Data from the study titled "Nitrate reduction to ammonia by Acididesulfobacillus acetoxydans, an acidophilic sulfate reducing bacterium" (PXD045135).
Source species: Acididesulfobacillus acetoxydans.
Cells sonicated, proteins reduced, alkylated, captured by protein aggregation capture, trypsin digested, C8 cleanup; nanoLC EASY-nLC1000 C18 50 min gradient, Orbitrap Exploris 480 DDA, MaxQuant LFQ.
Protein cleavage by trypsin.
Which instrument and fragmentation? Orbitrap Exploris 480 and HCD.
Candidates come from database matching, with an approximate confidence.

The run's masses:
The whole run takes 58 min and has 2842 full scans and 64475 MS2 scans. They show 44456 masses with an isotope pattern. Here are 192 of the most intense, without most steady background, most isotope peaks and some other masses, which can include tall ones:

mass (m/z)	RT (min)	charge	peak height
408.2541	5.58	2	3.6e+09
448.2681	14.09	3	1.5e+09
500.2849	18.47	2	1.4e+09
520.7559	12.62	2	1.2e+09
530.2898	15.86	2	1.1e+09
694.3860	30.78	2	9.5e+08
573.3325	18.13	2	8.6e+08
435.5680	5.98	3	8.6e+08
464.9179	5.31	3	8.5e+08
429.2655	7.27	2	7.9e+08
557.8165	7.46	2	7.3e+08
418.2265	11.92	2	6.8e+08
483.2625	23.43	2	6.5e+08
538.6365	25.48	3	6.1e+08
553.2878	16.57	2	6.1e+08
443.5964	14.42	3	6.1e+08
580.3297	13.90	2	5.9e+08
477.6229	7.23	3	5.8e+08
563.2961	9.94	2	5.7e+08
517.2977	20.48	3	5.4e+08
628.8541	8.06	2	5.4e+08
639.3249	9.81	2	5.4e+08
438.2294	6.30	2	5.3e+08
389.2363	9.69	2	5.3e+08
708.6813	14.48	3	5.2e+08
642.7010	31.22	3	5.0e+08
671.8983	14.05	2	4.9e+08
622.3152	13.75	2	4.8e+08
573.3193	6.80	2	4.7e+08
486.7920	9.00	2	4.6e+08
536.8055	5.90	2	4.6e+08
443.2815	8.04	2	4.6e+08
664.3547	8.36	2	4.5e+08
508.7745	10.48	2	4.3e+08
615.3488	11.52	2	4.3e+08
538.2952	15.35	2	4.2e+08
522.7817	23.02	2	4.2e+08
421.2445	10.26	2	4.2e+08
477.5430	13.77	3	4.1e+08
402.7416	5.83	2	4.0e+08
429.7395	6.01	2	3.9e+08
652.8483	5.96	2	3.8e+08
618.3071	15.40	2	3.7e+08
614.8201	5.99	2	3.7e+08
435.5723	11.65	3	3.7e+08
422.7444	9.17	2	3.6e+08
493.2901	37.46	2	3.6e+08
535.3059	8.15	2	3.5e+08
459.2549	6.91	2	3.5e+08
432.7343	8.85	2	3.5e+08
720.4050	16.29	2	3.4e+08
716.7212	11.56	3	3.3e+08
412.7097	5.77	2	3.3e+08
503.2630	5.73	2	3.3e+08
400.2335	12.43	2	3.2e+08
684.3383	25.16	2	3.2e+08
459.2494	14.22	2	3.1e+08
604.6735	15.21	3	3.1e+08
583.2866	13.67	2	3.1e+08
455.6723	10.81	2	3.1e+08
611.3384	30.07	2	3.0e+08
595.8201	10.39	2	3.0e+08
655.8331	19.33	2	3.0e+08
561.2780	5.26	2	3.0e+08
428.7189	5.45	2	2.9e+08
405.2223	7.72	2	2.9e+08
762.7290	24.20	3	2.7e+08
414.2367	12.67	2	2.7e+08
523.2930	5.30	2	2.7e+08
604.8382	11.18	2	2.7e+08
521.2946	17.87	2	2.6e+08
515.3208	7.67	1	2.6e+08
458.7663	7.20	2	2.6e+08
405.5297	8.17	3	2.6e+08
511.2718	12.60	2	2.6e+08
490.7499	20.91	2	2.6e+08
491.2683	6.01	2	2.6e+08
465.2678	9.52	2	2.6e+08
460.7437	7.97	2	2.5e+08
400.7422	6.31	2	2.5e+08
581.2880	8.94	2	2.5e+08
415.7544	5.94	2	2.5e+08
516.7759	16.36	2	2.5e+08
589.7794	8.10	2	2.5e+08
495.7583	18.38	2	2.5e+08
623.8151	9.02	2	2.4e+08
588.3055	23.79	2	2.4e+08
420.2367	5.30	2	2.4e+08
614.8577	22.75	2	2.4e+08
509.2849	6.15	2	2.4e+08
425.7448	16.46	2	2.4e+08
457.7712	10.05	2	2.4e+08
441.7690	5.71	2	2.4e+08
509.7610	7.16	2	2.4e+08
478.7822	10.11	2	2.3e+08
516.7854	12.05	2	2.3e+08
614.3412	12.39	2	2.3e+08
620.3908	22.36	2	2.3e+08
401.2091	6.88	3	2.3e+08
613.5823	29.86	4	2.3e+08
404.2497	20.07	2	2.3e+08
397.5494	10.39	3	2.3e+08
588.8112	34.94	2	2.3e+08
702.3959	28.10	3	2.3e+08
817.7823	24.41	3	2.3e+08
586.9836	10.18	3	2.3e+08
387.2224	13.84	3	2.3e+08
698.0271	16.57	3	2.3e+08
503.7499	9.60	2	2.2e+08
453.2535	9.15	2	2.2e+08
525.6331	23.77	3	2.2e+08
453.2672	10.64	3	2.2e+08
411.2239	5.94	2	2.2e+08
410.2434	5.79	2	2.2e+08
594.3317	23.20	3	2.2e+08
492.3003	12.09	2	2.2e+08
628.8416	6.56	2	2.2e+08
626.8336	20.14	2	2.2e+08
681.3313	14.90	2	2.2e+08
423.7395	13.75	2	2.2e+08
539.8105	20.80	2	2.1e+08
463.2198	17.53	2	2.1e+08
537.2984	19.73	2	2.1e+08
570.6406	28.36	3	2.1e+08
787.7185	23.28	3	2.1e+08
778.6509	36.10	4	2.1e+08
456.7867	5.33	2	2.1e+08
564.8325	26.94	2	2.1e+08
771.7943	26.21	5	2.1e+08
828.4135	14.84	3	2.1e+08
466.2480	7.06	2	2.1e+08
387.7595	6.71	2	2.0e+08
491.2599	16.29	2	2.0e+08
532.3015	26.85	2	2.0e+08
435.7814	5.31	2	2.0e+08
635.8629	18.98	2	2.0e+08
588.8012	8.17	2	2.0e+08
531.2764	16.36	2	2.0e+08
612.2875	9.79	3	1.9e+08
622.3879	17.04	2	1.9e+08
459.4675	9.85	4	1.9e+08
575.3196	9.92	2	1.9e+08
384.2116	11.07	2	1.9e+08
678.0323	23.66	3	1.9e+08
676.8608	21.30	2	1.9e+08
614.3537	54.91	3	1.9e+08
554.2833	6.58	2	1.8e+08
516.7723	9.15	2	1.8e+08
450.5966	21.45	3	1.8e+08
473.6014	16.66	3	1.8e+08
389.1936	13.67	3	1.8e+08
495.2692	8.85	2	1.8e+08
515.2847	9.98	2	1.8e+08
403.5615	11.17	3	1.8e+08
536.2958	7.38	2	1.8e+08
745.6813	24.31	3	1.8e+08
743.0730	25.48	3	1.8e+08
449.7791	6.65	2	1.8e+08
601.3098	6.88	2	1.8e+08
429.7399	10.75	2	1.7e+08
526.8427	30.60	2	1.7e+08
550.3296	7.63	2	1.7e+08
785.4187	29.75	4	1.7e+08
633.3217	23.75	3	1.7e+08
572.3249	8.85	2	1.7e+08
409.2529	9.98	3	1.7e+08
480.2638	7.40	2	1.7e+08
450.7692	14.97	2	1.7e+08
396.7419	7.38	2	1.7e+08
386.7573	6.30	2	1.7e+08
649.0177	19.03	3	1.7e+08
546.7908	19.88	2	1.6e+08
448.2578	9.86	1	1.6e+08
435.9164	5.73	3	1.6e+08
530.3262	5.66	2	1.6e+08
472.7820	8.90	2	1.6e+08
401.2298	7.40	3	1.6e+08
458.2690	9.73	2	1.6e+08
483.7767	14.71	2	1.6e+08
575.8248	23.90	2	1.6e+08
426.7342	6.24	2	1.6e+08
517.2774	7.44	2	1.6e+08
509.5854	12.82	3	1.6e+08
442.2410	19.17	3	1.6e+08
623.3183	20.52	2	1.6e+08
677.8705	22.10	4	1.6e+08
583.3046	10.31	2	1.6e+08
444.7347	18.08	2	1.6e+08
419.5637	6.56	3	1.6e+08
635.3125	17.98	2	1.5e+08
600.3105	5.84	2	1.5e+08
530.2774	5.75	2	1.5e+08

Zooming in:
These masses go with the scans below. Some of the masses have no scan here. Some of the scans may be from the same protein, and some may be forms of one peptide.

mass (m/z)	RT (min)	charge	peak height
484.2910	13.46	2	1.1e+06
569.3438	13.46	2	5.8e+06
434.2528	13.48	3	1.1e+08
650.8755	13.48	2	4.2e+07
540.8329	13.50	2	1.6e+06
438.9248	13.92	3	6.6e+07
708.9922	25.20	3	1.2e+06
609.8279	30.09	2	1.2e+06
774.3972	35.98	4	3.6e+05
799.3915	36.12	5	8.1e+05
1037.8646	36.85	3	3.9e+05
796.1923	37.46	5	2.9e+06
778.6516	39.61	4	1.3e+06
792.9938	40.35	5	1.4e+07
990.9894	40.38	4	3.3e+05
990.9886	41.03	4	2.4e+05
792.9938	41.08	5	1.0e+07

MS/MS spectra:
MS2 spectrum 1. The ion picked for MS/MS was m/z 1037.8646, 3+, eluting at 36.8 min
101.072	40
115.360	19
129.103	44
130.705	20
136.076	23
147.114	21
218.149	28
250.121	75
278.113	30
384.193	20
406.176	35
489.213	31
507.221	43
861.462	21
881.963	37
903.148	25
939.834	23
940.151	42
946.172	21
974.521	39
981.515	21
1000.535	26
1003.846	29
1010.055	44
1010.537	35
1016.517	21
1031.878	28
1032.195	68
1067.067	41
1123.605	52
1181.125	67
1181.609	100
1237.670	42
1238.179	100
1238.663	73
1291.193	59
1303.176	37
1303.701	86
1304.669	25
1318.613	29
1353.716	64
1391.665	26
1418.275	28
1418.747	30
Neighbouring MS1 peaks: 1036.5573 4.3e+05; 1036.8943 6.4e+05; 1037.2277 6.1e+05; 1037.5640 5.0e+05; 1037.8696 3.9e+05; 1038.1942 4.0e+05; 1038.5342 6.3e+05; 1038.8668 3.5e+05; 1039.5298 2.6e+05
Peptide: NYQTMLDLNAGKGPVYMRTEEAIANLAK [fairly high]
Protein: Adenylyl-sulfate reductase (DEACI_0465, A0A8S0XAH9)
Annotation: immonium Q at 101.07 | y1-H2O+ at 129.10 | immonium Y at 136.08 | y1+ at 147.11 | y2+ at 218.15 | a2+ at 250.12 | b2+ at 278.11 | b3+ at 406.18 | b4-H2O+ at 489.21 | b4+ at 507.22 | y16++ at 881.96 | y18++ at 974.52 | y19++ at 1010.06 | precursor-NH3+++ at 1032.20 | y20++ at 1067.07 | y21++ at 1123.61 | y22++ at 1181.13 | y23++ at 1237.67 | y23++ isotope at 1238.18 | y24++ at 1303.18 | y25++ at 1353.72

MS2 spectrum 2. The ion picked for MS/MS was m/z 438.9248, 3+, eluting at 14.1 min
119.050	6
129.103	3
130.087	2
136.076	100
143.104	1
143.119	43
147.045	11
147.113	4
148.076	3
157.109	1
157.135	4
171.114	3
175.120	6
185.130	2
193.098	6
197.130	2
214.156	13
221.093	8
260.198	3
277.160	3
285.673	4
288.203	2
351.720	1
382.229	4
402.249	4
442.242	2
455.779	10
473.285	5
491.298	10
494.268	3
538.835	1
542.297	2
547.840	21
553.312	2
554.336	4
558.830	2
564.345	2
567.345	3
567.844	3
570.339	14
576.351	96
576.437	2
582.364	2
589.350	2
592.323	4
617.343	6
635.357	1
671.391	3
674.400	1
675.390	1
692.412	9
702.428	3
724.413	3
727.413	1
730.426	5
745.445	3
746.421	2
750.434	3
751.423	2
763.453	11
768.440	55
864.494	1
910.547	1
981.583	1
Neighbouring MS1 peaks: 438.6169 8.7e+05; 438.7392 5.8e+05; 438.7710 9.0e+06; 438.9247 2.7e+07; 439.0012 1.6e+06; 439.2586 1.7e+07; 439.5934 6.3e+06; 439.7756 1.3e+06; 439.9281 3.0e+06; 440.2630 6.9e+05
Peptide: YGLAK(+14.02)PTPANLR [fairly high]
Protein: Adenylyl-sulfate reductase (DEACI_0465, A0A8S0XAH9)
Annotation: immonium Y at 136.08 | int. GL-CO at 143.12 | y1-H2O+ at 157.11 | int. LA-CO at 157.14 | int. GL at 171.11 | y1+ at 175.12 | int. LA at 185.13 | a2+ at 193.10 | int. AK(+14.02) at 214.16 | b2+ at 221.09 | y5-NH3++ at 277.16 | y5++ at 285.67 | y2+ at 288.20 | y3+ at 402.25 | y8++ at 455.78 | y4+ at 473.29 | y9++ at 491.30 | y10-H2O++ at 538.84 | y10++ at 547.84 | y5-NH3+ at 553.31 | y11-H2O++ at 567.35 | y11-NH3++ at 567.84 | y5+ at 570.34 | y11++ at 576.35 | y6+ at 671.39 | b7-H2O+ at 727.41 | y7-H2O+ at 750.43 | y7+ at 768.44 | y8+ at 910.55 | y9+ at 981.58

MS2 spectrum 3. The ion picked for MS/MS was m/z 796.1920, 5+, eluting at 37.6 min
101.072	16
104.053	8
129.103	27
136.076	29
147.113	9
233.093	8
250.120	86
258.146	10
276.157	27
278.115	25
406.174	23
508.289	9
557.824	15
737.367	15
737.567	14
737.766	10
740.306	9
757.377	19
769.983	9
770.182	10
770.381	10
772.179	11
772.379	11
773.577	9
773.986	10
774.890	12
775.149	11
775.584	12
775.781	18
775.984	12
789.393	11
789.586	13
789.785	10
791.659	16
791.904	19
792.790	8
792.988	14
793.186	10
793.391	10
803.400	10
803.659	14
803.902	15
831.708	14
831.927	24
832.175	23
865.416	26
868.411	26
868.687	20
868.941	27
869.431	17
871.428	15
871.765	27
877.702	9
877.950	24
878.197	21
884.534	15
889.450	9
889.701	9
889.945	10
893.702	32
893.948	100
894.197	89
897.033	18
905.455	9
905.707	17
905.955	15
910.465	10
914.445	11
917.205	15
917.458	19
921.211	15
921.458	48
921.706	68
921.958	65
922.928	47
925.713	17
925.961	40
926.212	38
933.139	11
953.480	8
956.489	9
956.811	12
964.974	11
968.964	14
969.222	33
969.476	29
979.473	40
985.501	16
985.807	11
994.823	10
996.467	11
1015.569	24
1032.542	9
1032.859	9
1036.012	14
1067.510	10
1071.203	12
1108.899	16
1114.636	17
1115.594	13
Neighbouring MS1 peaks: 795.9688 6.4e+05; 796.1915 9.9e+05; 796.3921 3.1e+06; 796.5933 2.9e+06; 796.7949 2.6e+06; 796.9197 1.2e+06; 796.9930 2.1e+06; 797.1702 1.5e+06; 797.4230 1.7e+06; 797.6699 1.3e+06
Peptide: NYQTM(+15.99)LDLNAGKGPVYMRTEEAIANLAKQYEGDEK [low]; or NYQTMLDLNAGKGPVYM(+15.99)RTEEAIANLAKQYEGDEK [low]
Protein: Adenylyl-sulfate reductase (DEACI_0465, A0A8S0XAH9)
Annotation for the leading candidate: immonium Q at 101.07 | immonium M at 104.05 | y1-H2O+ at 129.10 | immonium Y at 136.08 | y1+ at 147.11 | a2+ at 250.12 | y2-H2O+ at 258.15 | y2+ at 276.16 | b2+ at 278.12 | b3+ at 406.17 | y6+ at 740.31 | precursor-NH3^5 at 792.79 | precursor-NH3^5 isotope at 792.99 | precursor-NH3^5 2nd isotope at 793.19 | precursor-NH3^5 3rd isotope at 793.39 | b23+++ at 871.43 | b23+++ isotope at 871.77 | y25+++ at 933.14 | y26+++ at 956.81 | y27+++ at 994.82 | y8+ at 996.47 | y9+ at 1067.51

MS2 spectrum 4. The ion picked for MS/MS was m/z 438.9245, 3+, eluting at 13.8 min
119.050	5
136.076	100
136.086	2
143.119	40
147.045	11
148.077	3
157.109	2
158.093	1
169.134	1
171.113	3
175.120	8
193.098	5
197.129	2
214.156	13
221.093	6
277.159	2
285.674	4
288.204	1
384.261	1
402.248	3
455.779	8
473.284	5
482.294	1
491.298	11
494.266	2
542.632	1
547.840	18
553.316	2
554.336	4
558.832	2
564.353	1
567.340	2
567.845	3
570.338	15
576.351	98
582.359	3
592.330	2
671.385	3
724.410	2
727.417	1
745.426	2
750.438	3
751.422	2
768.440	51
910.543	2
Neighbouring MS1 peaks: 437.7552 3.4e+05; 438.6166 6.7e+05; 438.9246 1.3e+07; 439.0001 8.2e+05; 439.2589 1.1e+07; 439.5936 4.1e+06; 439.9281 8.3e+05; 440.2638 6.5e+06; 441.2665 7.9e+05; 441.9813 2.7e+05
The same precursor as scan 2 and at about the same time. Shared peaks include that scan's y5++, y6+, y7+, y8+, y8++, y9++, y10++ and y11++.
Peptide: YGLAK(+14.02)PTPANLR [fairly high]
Protein: Adenylyl-sulfate reductase (DEACI_0465, A0A8S0XAH9)
Annotation: immonium Y at 136.08 | int. GL-CO at 143.12 | y1-H2O+ at 157.11 | y1-NH3+ at 158.09 | int. GL at 171.11 | y1+ at 175.12 | a2+ at 193.10 | int. AK(+14.02) at 214.16 | b2+ at 221.09 | y5-NH3++ at 277.16 | y5++ at 285.67 | y2+ at 288.20 | int. GLAK(+14.02) at 384.26 | y3+ at 402.25 | y8++ at 455.78 | y4+ at 473.28 | y9-H2O++ at 482.29 | y9++ at 491.30 | y10++ at 547.84 | y5-NH3+ at 553.32 | y11-H2O++ at 567.34 | y11-H2O++ isotope at 567.85 | y5+ at 570.34 | y11++ at 576.35 | y6+ at 671.39 | b7-H2O+ at 727.42 | b7+ at 745.43 | y7+ at 768.44 | y8+ at 910.54

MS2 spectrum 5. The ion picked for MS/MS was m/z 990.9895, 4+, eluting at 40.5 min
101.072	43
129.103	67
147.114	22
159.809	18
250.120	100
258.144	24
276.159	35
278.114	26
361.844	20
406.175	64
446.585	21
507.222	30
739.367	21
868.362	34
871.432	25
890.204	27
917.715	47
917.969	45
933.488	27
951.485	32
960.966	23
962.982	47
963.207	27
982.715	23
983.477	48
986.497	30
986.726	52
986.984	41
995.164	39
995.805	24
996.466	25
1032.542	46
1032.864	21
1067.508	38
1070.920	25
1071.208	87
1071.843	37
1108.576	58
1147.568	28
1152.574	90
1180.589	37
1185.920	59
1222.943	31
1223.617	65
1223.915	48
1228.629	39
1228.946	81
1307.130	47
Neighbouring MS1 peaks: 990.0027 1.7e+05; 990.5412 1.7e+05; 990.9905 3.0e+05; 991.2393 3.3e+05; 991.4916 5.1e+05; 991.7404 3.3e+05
Relative to scan 1, this peptide measures about 849.36 Da heavier. Recurring here: that scan's b2+, b3+, b4+ and y1+. Shifted by that mass: that scan's y2+ to 1067.51 (y9+ here).
Peptide: NYQTMLDLNAGKGPVYMRTEEAIANLAKQYEGDEK [fairly high]
Protein: Adenylyl-sulfate reductase (DEACI_0465, A0A8S0XAH9)
Annotation: immonium Q at 101.07 | y1-H2O+ at 129.10 | y1+ at 147.11 | a2+ at 250.12 | y2-H2O+ at 258.14 | y2+ at 276.16 | b2+ at 278.11 | b3+ at 406.18 | b4+ at 507.22 | y7+ at 868.36 | y23+++ at 871.43 | precursor-H2O++++ at 986.50 | precursor-NH3++++ at 986.73 | precursor-NH3++++ isotope at 986.98 | y8+ at 996.47 | y28+++ at 1032.54 | y9+ at 1067.51 | y30+++ at 1108.58 | y10+ at 1180.59 | y32+++ at 1185.92 | y33+++ at 1228.63

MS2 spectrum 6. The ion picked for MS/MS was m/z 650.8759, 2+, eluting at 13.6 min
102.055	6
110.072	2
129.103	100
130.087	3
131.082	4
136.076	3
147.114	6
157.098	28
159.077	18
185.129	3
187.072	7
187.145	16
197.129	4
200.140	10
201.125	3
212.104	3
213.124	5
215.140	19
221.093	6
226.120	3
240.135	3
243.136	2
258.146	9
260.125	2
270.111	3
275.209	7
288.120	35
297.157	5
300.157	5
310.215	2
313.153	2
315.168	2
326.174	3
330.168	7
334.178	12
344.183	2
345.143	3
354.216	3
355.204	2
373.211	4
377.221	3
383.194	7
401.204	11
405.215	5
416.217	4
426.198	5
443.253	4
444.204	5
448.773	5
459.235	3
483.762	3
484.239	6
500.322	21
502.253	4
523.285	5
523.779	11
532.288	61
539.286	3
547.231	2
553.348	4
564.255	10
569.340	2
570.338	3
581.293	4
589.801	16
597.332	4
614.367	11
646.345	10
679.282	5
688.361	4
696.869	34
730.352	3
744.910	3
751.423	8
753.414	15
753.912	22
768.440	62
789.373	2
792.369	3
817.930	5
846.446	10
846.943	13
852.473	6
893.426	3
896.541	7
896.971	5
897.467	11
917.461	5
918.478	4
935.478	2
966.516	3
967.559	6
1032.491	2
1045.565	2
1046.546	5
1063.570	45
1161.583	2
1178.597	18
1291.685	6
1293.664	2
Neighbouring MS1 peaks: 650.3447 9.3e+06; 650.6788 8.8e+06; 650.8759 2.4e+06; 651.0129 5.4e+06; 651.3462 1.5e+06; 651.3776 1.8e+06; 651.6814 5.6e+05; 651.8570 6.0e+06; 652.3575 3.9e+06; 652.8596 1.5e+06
Relative to scan 4, this peptide measures about 14.01 Da lighter. Shared peaks include scan 4's b2+, y5+ and y7+. Moved by the same mass, divided by the ion's charge: that scan's y8+ to 896.54, y8++ to 448.77, y11++ to 569.34.
Peptide: YGLAKPTPANLR [fairly high]
Protein: Adenylyl-sulfate reductase (DEACI_0465, A0A8S0XAH9)
Annotation: immonium Y at 136.08 | b2+ at 221.09 | b3+ at 334.18 | a4+ at 377.22 | b4+ at 405.22 | y8++ at 448.77 | y11++ at 569.34 | y5+ at 570.34 | y7+ at 768.44 | y8+ at 896.54
Probable co-eluting peptide: GVTGEITIDPNTHNPQKK [z=3] - y1+ at 147.11 | b2+ at 157.10 | b3+ at 258.15 | y2+ at 275.21 | b4+ at 315.17 | y4+ at 500.32 | y5+ at 614.37 | y6+ at 751.42 | y7+ at 852.47 | y8+ at 966.52 | y9+ at 1063.57 | y10+ at 1178.60 | y11+ at 1291.69

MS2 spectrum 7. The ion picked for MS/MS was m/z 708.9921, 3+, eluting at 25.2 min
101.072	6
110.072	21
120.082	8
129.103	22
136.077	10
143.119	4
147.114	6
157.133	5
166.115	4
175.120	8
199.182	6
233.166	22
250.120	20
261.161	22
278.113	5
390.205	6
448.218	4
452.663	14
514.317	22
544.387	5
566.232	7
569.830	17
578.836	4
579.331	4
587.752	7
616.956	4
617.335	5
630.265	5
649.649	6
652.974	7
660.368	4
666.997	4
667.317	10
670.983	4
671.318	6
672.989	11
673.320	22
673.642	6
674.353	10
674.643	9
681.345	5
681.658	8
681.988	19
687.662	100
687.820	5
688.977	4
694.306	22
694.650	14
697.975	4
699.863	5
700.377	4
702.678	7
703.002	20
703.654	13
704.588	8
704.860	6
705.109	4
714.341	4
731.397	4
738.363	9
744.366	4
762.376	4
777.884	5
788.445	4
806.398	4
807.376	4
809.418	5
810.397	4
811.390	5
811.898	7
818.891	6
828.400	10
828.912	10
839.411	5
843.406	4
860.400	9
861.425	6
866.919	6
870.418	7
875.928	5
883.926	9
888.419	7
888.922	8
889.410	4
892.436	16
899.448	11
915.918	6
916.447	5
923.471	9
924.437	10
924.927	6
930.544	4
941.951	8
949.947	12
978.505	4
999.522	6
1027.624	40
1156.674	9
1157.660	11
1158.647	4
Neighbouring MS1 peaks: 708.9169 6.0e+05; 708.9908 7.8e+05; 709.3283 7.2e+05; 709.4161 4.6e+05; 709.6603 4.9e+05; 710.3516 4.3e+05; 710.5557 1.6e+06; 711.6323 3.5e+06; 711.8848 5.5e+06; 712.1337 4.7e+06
Peptide: NYQTMLDLNAGKGPVYM(+15.99)R with a calcium ion in place of two protons (+37.947 Da); the site is not settled [low]
Protein: Adenylyl-sulfate reductase (DEACI_0465, A0A8S0XAH9), if the peptide is right
Annotation: immonium Q at 101.07 | immonium Y at 136.08 | y1+ at 175.12 | a2+ at 250.12 | b2+ at 278.11 | y17+++ at 670.98 | y17+++ isotope at 671.32 | y5+ at 681.35 | precursor-CH4SO+++ at 687.66 | y12++ at 687.82 | b12++ at 694.31 | precursor-H2O+++ at 703.00 | y6+ at 738.36 | y13++ at 744.37 | y15-CH4SO++ at 828.40 | y15++ at 860.40 | y16-CH4SO++ at 892.44 | y16-NH3++ at 915.92 | y8+ at 923.47 | y16++ at 924.44

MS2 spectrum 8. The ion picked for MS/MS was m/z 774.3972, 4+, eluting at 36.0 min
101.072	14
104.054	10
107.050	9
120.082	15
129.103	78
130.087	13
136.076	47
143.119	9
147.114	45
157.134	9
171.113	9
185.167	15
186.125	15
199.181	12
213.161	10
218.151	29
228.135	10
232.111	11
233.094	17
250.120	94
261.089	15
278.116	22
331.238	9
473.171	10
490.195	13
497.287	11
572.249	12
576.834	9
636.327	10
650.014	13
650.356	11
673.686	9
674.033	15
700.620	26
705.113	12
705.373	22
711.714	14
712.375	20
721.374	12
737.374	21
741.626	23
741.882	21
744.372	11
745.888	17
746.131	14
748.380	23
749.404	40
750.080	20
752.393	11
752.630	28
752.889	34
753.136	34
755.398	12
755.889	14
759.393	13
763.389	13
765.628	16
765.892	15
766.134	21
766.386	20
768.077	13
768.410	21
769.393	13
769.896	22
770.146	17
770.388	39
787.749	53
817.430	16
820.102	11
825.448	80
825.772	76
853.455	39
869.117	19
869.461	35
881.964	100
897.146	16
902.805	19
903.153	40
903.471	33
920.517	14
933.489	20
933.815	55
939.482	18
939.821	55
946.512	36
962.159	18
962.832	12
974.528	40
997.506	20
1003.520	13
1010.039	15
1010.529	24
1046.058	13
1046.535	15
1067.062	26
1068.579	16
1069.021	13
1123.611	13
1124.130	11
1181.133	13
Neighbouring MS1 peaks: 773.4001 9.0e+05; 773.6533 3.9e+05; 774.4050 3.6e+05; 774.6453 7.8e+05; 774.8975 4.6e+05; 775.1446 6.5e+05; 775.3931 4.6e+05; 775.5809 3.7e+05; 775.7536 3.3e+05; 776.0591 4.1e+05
Against scan 1, the neutral mass is about 17.01 Da lighter. Shared peaks include scan 1's y1+, y2+, y16++, y18++, y19++, y20++, y21++ and y22++.
Peptide: NYQ(-17.03)TMLDLNAGKGPVYMRTEEAIANLAK [low]; or N(-17.03)YQTMLDLNAGKGPVYMRTEEAIANLAK [very low]
Protein: Adenylyl-sulfate reductase (DEACI_0465, A0A8S0XAH9), if the peptide is right
Annotation for the leading candidate: immonium M at 104.05 | y1-H2O+ at 129.10 | y1-NH3+ at 130.09 | immonium Y at 136.08 | y1+ at 147.11 | int. GK at 186.13 | y2+ at 218.15 | int. LN at 228.14 | a2+ at 250.12 | b2-NH3+ at 261.09 | b2+ at 278.12 | y3+ at 331.24 | b4-NH3+ at 473.17 | b4+ at 490.20 | y18+++ at 650.01 | y19+++ at 673.69 | y26++++ at 705.11 | y20+++ at 711.71 | int. PVYMRT at 748.38 | y21+++ at 749.40 | y13++ at 755.40 | precursor-H2O++++ at 769.90 | precursor-NH3++++ at 770.15 | y22+++ at 787.75 | y23+++ at 825.45 | y15++ at 853.46 | y24+++ at 869.12 | y16++ at 881.96 | y25+++ at 902.81 | y26+++ at 939.82 | y18++ at 974.53 | y19++ at 1010.04 | y20++ at 1067.06 | b19++ at 1069.02 | y21++ at 1123.61 | y22++ at 1181.13

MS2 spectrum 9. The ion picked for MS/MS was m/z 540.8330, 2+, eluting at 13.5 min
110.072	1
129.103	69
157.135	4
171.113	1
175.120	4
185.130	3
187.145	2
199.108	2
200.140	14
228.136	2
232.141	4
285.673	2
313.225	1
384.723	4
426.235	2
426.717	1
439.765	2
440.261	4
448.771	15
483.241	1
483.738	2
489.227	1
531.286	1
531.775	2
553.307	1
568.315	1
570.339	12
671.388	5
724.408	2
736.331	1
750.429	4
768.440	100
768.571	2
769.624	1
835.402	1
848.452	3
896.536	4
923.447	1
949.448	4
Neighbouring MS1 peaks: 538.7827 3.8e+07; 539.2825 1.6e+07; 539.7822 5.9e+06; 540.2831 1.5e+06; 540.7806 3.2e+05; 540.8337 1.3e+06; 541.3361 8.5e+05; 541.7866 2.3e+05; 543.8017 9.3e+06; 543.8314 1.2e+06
Relative to scan 6, this peptide measures about 220.09 Da lighter. The two peak together, so the shorter may have broken off the longer in the ion source. The peaks in common include that scan's y5+, y7+, y8+ and y8++. Moved by the same mass: scan 6's b4+ to 185.13 (b2+ here).
Peptide: LAKPTPANLR [high]
Protein: Adenylyl-sulfate reductase (DEACI_0465, A0A8S0XAH9)
Annotation: a2+ at 157.14 | int. PT-CO at 171.11 | y1+ at 175.12 | b2+ at 185.13 | int. PT at 199.11 | int. AK at 200.14 | int. NL at 228.14 | y5++ at 285.67 | b3+ at 313.23 | y7++ at 384.72 | y8-H2O++ at 439.77 | y8-NH3++ at 440.26 | y8++ at 448.77 | y5-NH3+ at 553.31 | y5+ at 570.34 | y6+ at 671.39 | y7-H2O+ at 750.43 | y7+ at 768.44 | y8+ at 896.54

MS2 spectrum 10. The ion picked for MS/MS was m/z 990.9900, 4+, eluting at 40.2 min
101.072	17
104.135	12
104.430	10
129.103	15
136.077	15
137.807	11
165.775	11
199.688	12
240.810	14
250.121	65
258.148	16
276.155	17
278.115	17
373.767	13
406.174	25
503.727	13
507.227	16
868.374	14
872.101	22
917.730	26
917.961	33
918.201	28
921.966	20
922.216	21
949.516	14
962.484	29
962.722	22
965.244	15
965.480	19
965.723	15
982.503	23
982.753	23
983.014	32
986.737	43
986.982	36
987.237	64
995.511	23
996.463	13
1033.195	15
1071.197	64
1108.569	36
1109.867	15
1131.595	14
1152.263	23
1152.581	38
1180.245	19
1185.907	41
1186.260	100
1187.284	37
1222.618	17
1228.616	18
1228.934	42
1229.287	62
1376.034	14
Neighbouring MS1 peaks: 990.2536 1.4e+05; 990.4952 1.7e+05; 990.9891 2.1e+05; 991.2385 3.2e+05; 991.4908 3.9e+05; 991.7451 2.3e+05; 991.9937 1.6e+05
The same precursor as scan 5 and at about the same time. Shared peaks include scan 5's b3+, b4+, y2+, y7+, y8+, y30+++, y32+++ and y33+++.
Peptide: NYQTMLDLNAGKGPVYMRTEEAIANLAKQYEGDEK [low]
Protein: Adenylyl-sulfate reductase (DEACI_0465, A0A8S0XAH9), if the peptide is right
Annotation: immonium Q at 101.07 | y1-H2O+ at 129.10 | immonium Y at 136.08 | a2+ at 250.12 | y2-H2O+ at 258.15 | y2+ at 276.16 | b2+ at 278.12 | b3+ at 406.17 | b4+ at 507.23 | y7+ at 868.37 | b26+++ at 965.48 | precursor-NH3++++ at 986.74 | precursor-NH3++++ isotope at 986.98 | precursor-NH3++++ 2nd isotope at 987.24 | y8+ at 996.46 | y30+++ at 1108.57 | y32+++ at 1185.91 | y33+++ at 1228.62

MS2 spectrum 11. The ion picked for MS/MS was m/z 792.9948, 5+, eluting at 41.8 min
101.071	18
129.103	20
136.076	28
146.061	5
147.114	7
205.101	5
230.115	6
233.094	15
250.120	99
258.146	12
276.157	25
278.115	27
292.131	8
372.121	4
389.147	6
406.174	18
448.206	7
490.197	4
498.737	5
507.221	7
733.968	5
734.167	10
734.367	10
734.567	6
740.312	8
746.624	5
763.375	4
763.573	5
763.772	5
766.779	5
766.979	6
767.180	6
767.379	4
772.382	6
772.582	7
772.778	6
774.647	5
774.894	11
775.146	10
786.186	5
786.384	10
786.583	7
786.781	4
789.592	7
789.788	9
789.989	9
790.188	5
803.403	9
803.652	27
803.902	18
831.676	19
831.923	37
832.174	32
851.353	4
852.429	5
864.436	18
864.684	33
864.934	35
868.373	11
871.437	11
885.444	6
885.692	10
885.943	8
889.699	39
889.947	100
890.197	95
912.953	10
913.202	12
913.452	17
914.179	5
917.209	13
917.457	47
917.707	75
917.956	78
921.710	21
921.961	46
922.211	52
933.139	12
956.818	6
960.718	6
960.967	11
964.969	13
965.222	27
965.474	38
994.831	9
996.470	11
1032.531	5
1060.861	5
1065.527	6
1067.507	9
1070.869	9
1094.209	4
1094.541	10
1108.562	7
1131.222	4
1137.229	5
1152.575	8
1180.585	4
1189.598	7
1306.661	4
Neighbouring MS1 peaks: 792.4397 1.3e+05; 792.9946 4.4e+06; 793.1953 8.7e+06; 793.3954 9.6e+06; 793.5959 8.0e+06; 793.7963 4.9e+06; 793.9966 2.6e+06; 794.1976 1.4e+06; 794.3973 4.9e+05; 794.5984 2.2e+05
The same neutral mass as scan 5, at another charge. Recurring here: scan 5's y2+, y7+, y8+, y9+, y10+, y23+++, y28+++ and y30+++.
Peptide: NYQTMLDLNAGKGPVYMRTEEAIANLAKQYEGDEK [high]
Protein: Adenylyl-sulfate reductase (DEACI_0465, A0A8S0XAH9)
Annotation: immonium Q at 101.07 | y1-H2O+ at 129.10 | immonium Y at 136.08 | y1+ at 147.11 | a2+ at 250.12 | y2-H2O+ at 258.15 | y2+ at 276.16 | b2+ at 278.12 | b3-NH3+ at 389.15 | b3+ at 406.17 | y4+ at 448.21 | b4-NH3+ at 490.20 | y8++ at 498.74 | b4+ at 507.22 | y6+ at 740.31 | precursor-NH3^5 at 789.59 | precursor-NH3^5 isotope at 789.79 | precursor-NH3^5 2nd isotope at 789.99 | precursor-NH3^5 3rd isotope at 790.19 | y7-NH3+ at 851.35 | y22+++ at 852.43 | y7+ at 868.37 | y23+++ at 871.44 | y25+++ at 933.14 | y26+++ at 956.82 | b26+++ at 965.47 | y27+++ at 994.83 | y8+ at 996.47 | y28+++ at 1032.53 | y9+ at 1067.51 | y29+++ at 1070.87 | y30+++ at 1108.56 | y10+ at 1180.59

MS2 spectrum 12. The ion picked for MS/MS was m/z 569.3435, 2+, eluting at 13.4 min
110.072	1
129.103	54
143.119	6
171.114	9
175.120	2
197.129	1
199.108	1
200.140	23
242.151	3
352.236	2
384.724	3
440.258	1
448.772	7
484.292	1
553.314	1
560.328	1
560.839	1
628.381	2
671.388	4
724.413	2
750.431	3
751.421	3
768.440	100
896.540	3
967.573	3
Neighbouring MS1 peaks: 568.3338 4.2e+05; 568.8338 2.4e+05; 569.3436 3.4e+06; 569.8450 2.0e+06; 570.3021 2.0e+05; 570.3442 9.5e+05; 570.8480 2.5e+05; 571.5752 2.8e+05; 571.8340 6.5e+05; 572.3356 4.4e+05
Compared with scan 9, this peptide measures about 57.02 Da heavier. Recurring here: scan 9's y1+, y6+, y7+, y7++, y8+ and y8++. Shifted by that mass: scan 9's b2+ to 242.15 (b3+ here).
Peptide: GLAKPTPANLR [high]
Protein: Adenylyl-sulfate reductase (DEACI_0465, A0A8S0XAH9)
Annotation: a2+ at 143.12 | b2+ at 171.11 | y1+ at 175.12 | int. PT at 199.11 | int. AK at 200.14 | b3+ at 242.15 | b4-H2O+ at 352.24 | y7++ at 384.72 | y8-NH3++ at 440.26 | y8++ at 448.77 | y9++ at 484.29 | y5-NH3+ at 553.31 | y6+ at 671.39 | y7-H2O+ at 750.43 | y7-NH3+ at 751.42 | y7+ at 768.44 | y8+ at 896.54 | y9+ at 967.57

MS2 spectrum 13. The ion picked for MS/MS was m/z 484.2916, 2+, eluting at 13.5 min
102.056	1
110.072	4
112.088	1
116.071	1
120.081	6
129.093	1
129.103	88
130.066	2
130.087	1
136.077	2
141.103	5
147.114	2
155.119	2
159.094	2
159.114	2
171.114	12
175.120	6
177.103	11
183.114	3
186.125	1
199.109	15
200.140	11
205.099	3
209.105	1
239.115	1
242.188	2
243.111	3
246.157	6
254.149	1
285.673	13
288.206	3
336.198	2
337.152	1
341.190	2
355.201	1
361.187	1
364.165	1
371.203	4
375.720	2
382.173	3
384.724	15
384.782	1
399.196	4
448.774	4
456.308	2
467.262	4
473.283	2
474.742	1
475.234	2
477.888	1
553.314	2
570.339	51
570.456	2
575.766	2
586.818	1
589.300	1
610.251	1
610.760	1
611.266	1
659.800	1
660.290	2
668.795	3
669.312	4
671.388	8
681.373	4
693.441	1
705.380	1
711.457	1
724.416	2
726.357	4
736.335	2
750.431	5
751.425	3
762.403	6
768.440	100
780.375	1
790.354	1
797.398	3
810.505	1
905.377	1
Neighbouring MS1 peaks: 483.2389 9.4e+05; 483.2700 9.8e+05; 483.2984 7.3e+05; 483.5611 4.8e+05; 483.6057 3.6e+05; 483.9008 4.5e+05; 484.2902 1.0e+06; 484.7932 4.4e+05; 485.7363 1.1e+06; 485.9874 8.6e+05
Relative to scan 9, this peptide measures about 113.08 Da lighter. The peaks in common include that scan's y1+, y5+, y5++, y6+, y7+, y7++ and y8++. Moved by the same mass: that scan's b3+ to 200.14 (b2+ here).
Peptide: AKPTPANLR [high]
Protein: Adenylyl-sulfate reductase (DEACI_0465, A0A8S0XAH9)
Annotation: immonium R-NH3 at 112.09 | int. PT-CO at 171.11 | y1+ at 175.12 | b2-NH3+ at 183.11 | int. PT at 199.11 | b2+ at 200.14 | y5++ at 285.67 | y2+ at 288.21 | y6++ at 336.20 | y7-H2O++ at 375.72 | y7++ at 384.72 | y8++ at 448.77 | y4+ at 473.28 | y5-NH3+ at 553.31 | y5+ at 570.34 | y6+ at 671.39 | y7-H2O+ at 750.43 | y7+ at 768.44

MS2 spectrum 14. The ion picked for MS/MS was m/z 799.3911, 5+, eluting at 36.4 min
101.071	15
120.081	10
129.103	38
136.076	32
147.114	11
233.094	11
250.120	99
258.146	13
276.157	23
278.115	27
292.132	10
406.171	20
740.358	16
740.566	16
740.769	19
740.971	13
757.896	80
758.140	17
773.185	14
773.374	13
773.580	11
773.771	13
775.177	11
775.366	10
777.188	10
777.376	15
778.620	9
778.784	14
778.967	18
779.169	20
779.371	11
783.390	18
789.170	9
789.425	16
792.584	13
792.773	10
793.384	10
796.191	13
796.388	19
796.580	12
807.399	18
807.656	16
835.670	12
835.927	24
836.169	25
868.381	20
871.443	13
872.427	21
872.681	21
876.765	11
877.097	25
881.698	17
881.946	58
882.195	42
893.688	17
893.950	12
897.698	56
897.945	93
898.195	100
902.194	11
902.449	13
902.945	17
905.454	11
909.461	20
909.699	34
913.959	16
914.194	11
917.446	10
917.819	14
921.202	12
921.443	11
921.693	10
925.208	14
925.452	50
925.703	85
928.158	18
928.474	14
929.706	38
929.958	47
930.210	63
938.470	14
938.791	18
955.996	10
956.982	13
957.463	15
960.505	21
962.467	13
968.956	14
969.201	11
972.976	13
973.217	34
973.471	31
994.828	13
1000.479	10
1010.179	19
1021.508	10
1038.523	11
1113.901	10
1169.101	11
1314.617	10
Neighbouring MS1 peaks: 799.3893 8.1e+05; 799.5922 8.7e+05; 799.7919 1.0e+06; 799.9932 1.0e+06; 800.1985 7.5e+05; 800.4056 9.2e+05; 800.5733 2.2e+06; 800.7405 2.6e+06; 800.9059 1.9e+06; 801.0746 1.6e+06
Relative to scan 11, the neutral mass is about 31.98 Da heavier. Recurring here: scan 11's b2+, b3+, y1+, y2+ and y7+.
Peptide: NYQTM(+15.99)LDLNAGKGPVYM(+15.99)RTEEAIANLAKQYEGDEK [low]
Protein: Adenylyl-sulfate reductase (DEACI_0465, A0A8S0XAH9), if the peptide is right
Annotation: immonium Q at 101.07 | y1-H2O+ at 129.10 | immonium Y at 136.08 | y1+ at 147.11 | a2+ at 250.12 | y2-H2O+ at 258.15 | y2+ at 276.16 | b2+ at 278.12 | b3+ at 406.17 | y7+ at 868.38 | b23+++ at 876.77 | b23+++ isotope at 877.10 | y25+++ at 938.47 | y30+++ at 1113.90 | b23++ at 1314.62

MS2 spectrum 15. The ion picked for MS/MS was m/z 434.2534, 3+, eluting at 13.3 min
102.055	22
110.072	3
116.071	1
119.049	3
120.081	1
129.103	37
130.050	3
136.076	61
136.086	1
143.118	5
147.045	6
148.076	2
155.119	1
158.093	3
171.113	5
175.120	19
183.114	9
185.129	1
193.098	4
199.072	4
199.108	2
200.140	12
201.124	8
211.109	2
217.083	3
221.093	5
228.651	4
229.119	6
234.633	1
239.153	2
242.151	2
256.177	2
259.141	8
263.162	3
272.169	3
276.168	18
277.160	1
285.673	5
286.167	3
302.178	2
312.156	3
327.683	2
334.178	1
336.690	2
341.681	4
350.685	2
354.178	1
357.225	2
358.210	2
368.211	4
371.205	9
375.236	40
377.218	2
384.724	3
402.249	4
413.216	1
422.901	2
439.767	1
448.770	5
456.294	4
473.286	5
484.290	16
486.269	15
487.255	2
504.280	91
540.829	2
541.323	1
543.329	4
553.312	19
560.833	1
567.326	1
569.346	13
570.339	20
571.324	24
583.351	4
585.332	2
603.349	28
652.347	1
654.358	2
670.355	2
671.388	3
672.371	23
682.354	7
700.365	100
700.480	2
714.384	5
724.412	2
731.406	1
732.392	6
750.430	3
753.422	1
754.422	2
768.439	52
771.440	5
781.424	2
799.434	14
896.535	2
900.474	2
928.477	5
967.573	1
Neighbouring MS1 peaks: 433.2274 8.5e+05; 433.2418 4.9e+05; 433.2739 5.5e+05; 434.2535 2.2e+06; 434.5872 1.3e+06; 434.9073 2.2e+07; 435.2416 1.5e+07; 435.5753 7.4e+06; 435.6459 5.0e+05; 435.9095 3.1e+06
Same neutral mass as scan 6, in a different charge state and at about the same time. Recurring here: that scan's b2+, b3+, y5+, y7+, y8+, y8++ and y11++.
Peptide: YGLAKPTPANLR [high]
Protein: Adenylyl-sulfate reductase (DEACI_0465, A0A8S0XAH9)
Annotation: immonium Y at 136.08 | y1-NH3+ at 158.09 | y1+ at 175.12 | a2+ at 193.10 | b2+ at 221.09 | int. GLA at 242.15 | y5-NH3++ at 277.16 | y5++ at 285.67 | y6-NH3++ at 327.68 | b3+ at 334.18 | y7++ at 384.72 | y3+ at 402.25 | y8-H2O++ at 439.77 | y8++ at 448.77 | y4+ at 473.29 | y9++ at 484.29 | y10++ at 540.83 | y5-NH3+ at 553.31 | y11-NH3++ at 560.83 | y11++ at 569.35 | y5+ at 570.34 | y6-NH3+ at 654.36 | y6+ at 671.39 | b7-NH3+ at 714.38 | b7+ at 731.41 | y7-H2O+ at 750.43 | y7+ at 768.44 | y8+ at 896.54 | y9+ at 967.57
Probable co-eluting peptide: VRDLSEVEVTR [z=3] - b2+ at 256.18 | y2+ at 276.17 | b3+ at 371.21 | y3+ at 375.24 | y4+ at 504.28 | b5+ at 571.32 | y5+ at 603.35 | b6+ at 700.37 | y6+ at 732.39 | b7+ at 799.43 | b8+ at 928.48

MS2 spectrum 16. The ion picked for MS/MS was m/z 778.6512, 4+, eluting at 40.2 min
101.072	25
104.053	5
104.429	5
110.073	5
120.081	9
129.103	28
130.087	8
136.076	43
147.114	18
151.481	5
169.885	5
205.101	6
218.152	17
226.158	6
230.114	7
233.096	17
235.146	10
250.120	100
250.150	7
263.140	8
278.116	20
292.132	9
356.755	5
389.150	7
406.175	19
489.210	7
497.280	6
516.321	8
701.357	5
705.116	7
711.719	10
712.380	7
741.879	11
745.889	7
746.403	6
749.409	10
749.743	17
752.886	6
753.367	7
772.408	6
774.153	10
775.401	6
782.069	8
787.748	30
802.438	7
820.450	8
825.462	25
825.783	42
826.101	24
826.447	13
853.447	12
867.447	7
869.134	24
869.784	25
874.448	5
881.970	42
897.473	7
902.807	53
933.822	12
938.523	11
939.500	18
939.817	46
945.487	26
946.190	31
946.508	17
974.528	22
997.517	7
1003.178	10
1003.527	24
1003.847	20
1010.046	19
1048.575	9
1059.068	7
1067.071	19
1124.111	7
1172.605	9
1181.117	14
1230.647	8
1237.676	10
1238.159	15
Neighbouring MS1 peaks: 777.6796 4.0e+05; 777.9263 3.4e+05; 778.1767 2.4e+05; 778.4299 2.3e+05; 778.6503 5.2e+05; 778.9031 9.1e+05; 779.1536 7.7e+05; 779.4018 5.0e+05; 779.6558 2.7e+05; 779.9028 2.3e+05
The same neutral mass as scan 1, at another charge, but 3 min later. The peaks in common include that scan's y1+, y2+, y16++, y18++, y19++, y20++, y22++ and y23++.
Peptide: NYQTMLDLNAGKGPVYMRTEEAIANLAK [high]
Protein: Adenylyl-sulfate reductase (DEACI_0465, A0A8S0XAH9)
Annotation: immonium Q at 101.07 | immonium M at 104.05 | y1-H2O+ at 129.10 | y1-NH3+ at 130.09 | immonium Y at 136.08 | y1+ at 147.11 | int. TM-CO at 205.10 | y2+ at 218.15 | int. QT at 230.11 | int. TM at 233.10 | int. VY-CO at 235.15 | a2+ at 250.12 | y5-NH3++ at 250.15 | int. VY at 263.14 | b2+ at 278.12 | int. YQ at 292.13 | b3-NH3+ at 389.15 | b3+ at 406.18 | b4-H2O+ at 489.21 | y5+ at 516.32 | y20+++ at 711.72 | y13-H2O++ at 746.40 | y21+++ at 749.41 | y21+++ isotope at 749.74 | precursor-H2O++++ at 774.15 | y22+++ at 787.75 | y23+++ at 825.46 | y15++ at 853.45 | y24+++ at 869.13 | b16-H2O++ at 874.45 | y16++ at 881.97 | y25+++ at 902.81 | y26+++ at 945.49 | y18++ at 974.53 | y19++ at 1010.05 | y20++ at 1067.07 | y22-NH3++ at 1172.61 | y22++ at 1181.12 | y23++ at 1237.68

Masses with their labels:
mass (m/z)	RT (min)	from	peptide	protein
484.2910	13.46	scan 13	AKPTPANLR	Adenylyl-sulfate reductase (A0A8S0XAH9)
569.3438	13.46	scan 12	GLAKPTPANLR	Adenylyl-sulfate reductase (A0A8S0XAH9)
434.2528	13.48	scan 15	YGLAKPTPANLR	Adenylyl-sulfate reductase (A0A8S0XAH9)
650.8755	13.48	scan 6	YGLAKPTPANLR	Adenylyl-sulfate reductase (A0A8S0XAH9)
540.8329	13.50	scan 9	LAKPTPANLR	Adenylyl-sulfate reductase (A0A8S0XAH9)
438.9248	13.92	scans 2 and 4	YGLAK(+14.02)PTPANLR	Adenylyl-sulfate reductase (A0A8S0XAH9)
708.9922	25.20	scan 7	NYQTMLDLNAGKGPVYM(+15.99)R, carrying a calcium ion in place of two protons (+37.947 Da) at an undetermined site (only a guess)	Adenylyl-sulfate reductase (A0A8S0XAH9), if the peptide is right
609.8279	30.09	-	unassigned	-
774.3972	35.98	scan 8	NYQ(-17.03)TMLDLNAGKGPVYMRTEEAIANLAK (uncertain)	Adenylyl-sulfate reductase (A0A8S0XAH9), if the peptide is right
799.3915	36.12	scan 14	NYQTM(+15.99)LDLNAGKGPVYM(+15.99)RTEEAIANLAKQYEGDEK (uncertain)	Adenylyl-sulfate reductase (A0A8S0XAH9), if the peptide is right
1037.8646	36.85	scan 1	NYQTMLDLNAGKGPVYMRTEEAIANLAK	Adenylyl-sulfate reductase (A0A8S0XAH9)
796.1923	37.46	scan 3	NYQTM(+15.99)LDLNAGKGPVYMRTEEAIANLAKQYEGDEK (site uncertain)	Adenylyl-sulfate reductase (A0A8S0XAH9)
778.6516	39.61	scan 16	NYQTMLDLNAGKGPVYMRTEEAIANLAK	Adenylyl-sulfate reductase (A0A8S0XAH9)
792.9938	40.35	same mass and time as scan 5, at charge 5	NYQTMLDLNAGKGPVYMRTEEAIANLAKQYEGDEK	Adenylyl-sulfate reductase (A0A8S0XAH9)
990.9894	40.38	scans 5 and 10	NYQTMLDLNAGKGPVYMRTEEAIANLAKQYEGDEK	Adenylyl-sulfate reductase (A0A8S0XAH9)
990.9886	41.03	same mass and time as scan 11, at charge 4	NYQTMLDLNAGKGPVYMRTEEAIANLAKQYEGDEK	Adenylyl-sulfate reductase (A0A8S0XAH9)
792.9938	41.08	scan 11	NYQTMLDLNAGKGPVYMRTEEAIANLAKQYEGDEK	Adenylyl-sulfate reductase (A0A8S0XAH9)

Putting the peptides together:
- Scans 1, 2, 3, 4, 5, 6, 9, 11, 12, 13, 15 and 16: 6 peptides of Adenylyl-sulfate reductase (DEACI_0465, A0A8S0XAH9). These scans cover residues 289-335 of its 629 residues. Scans 7, 8, 10 and 14 may belong here too.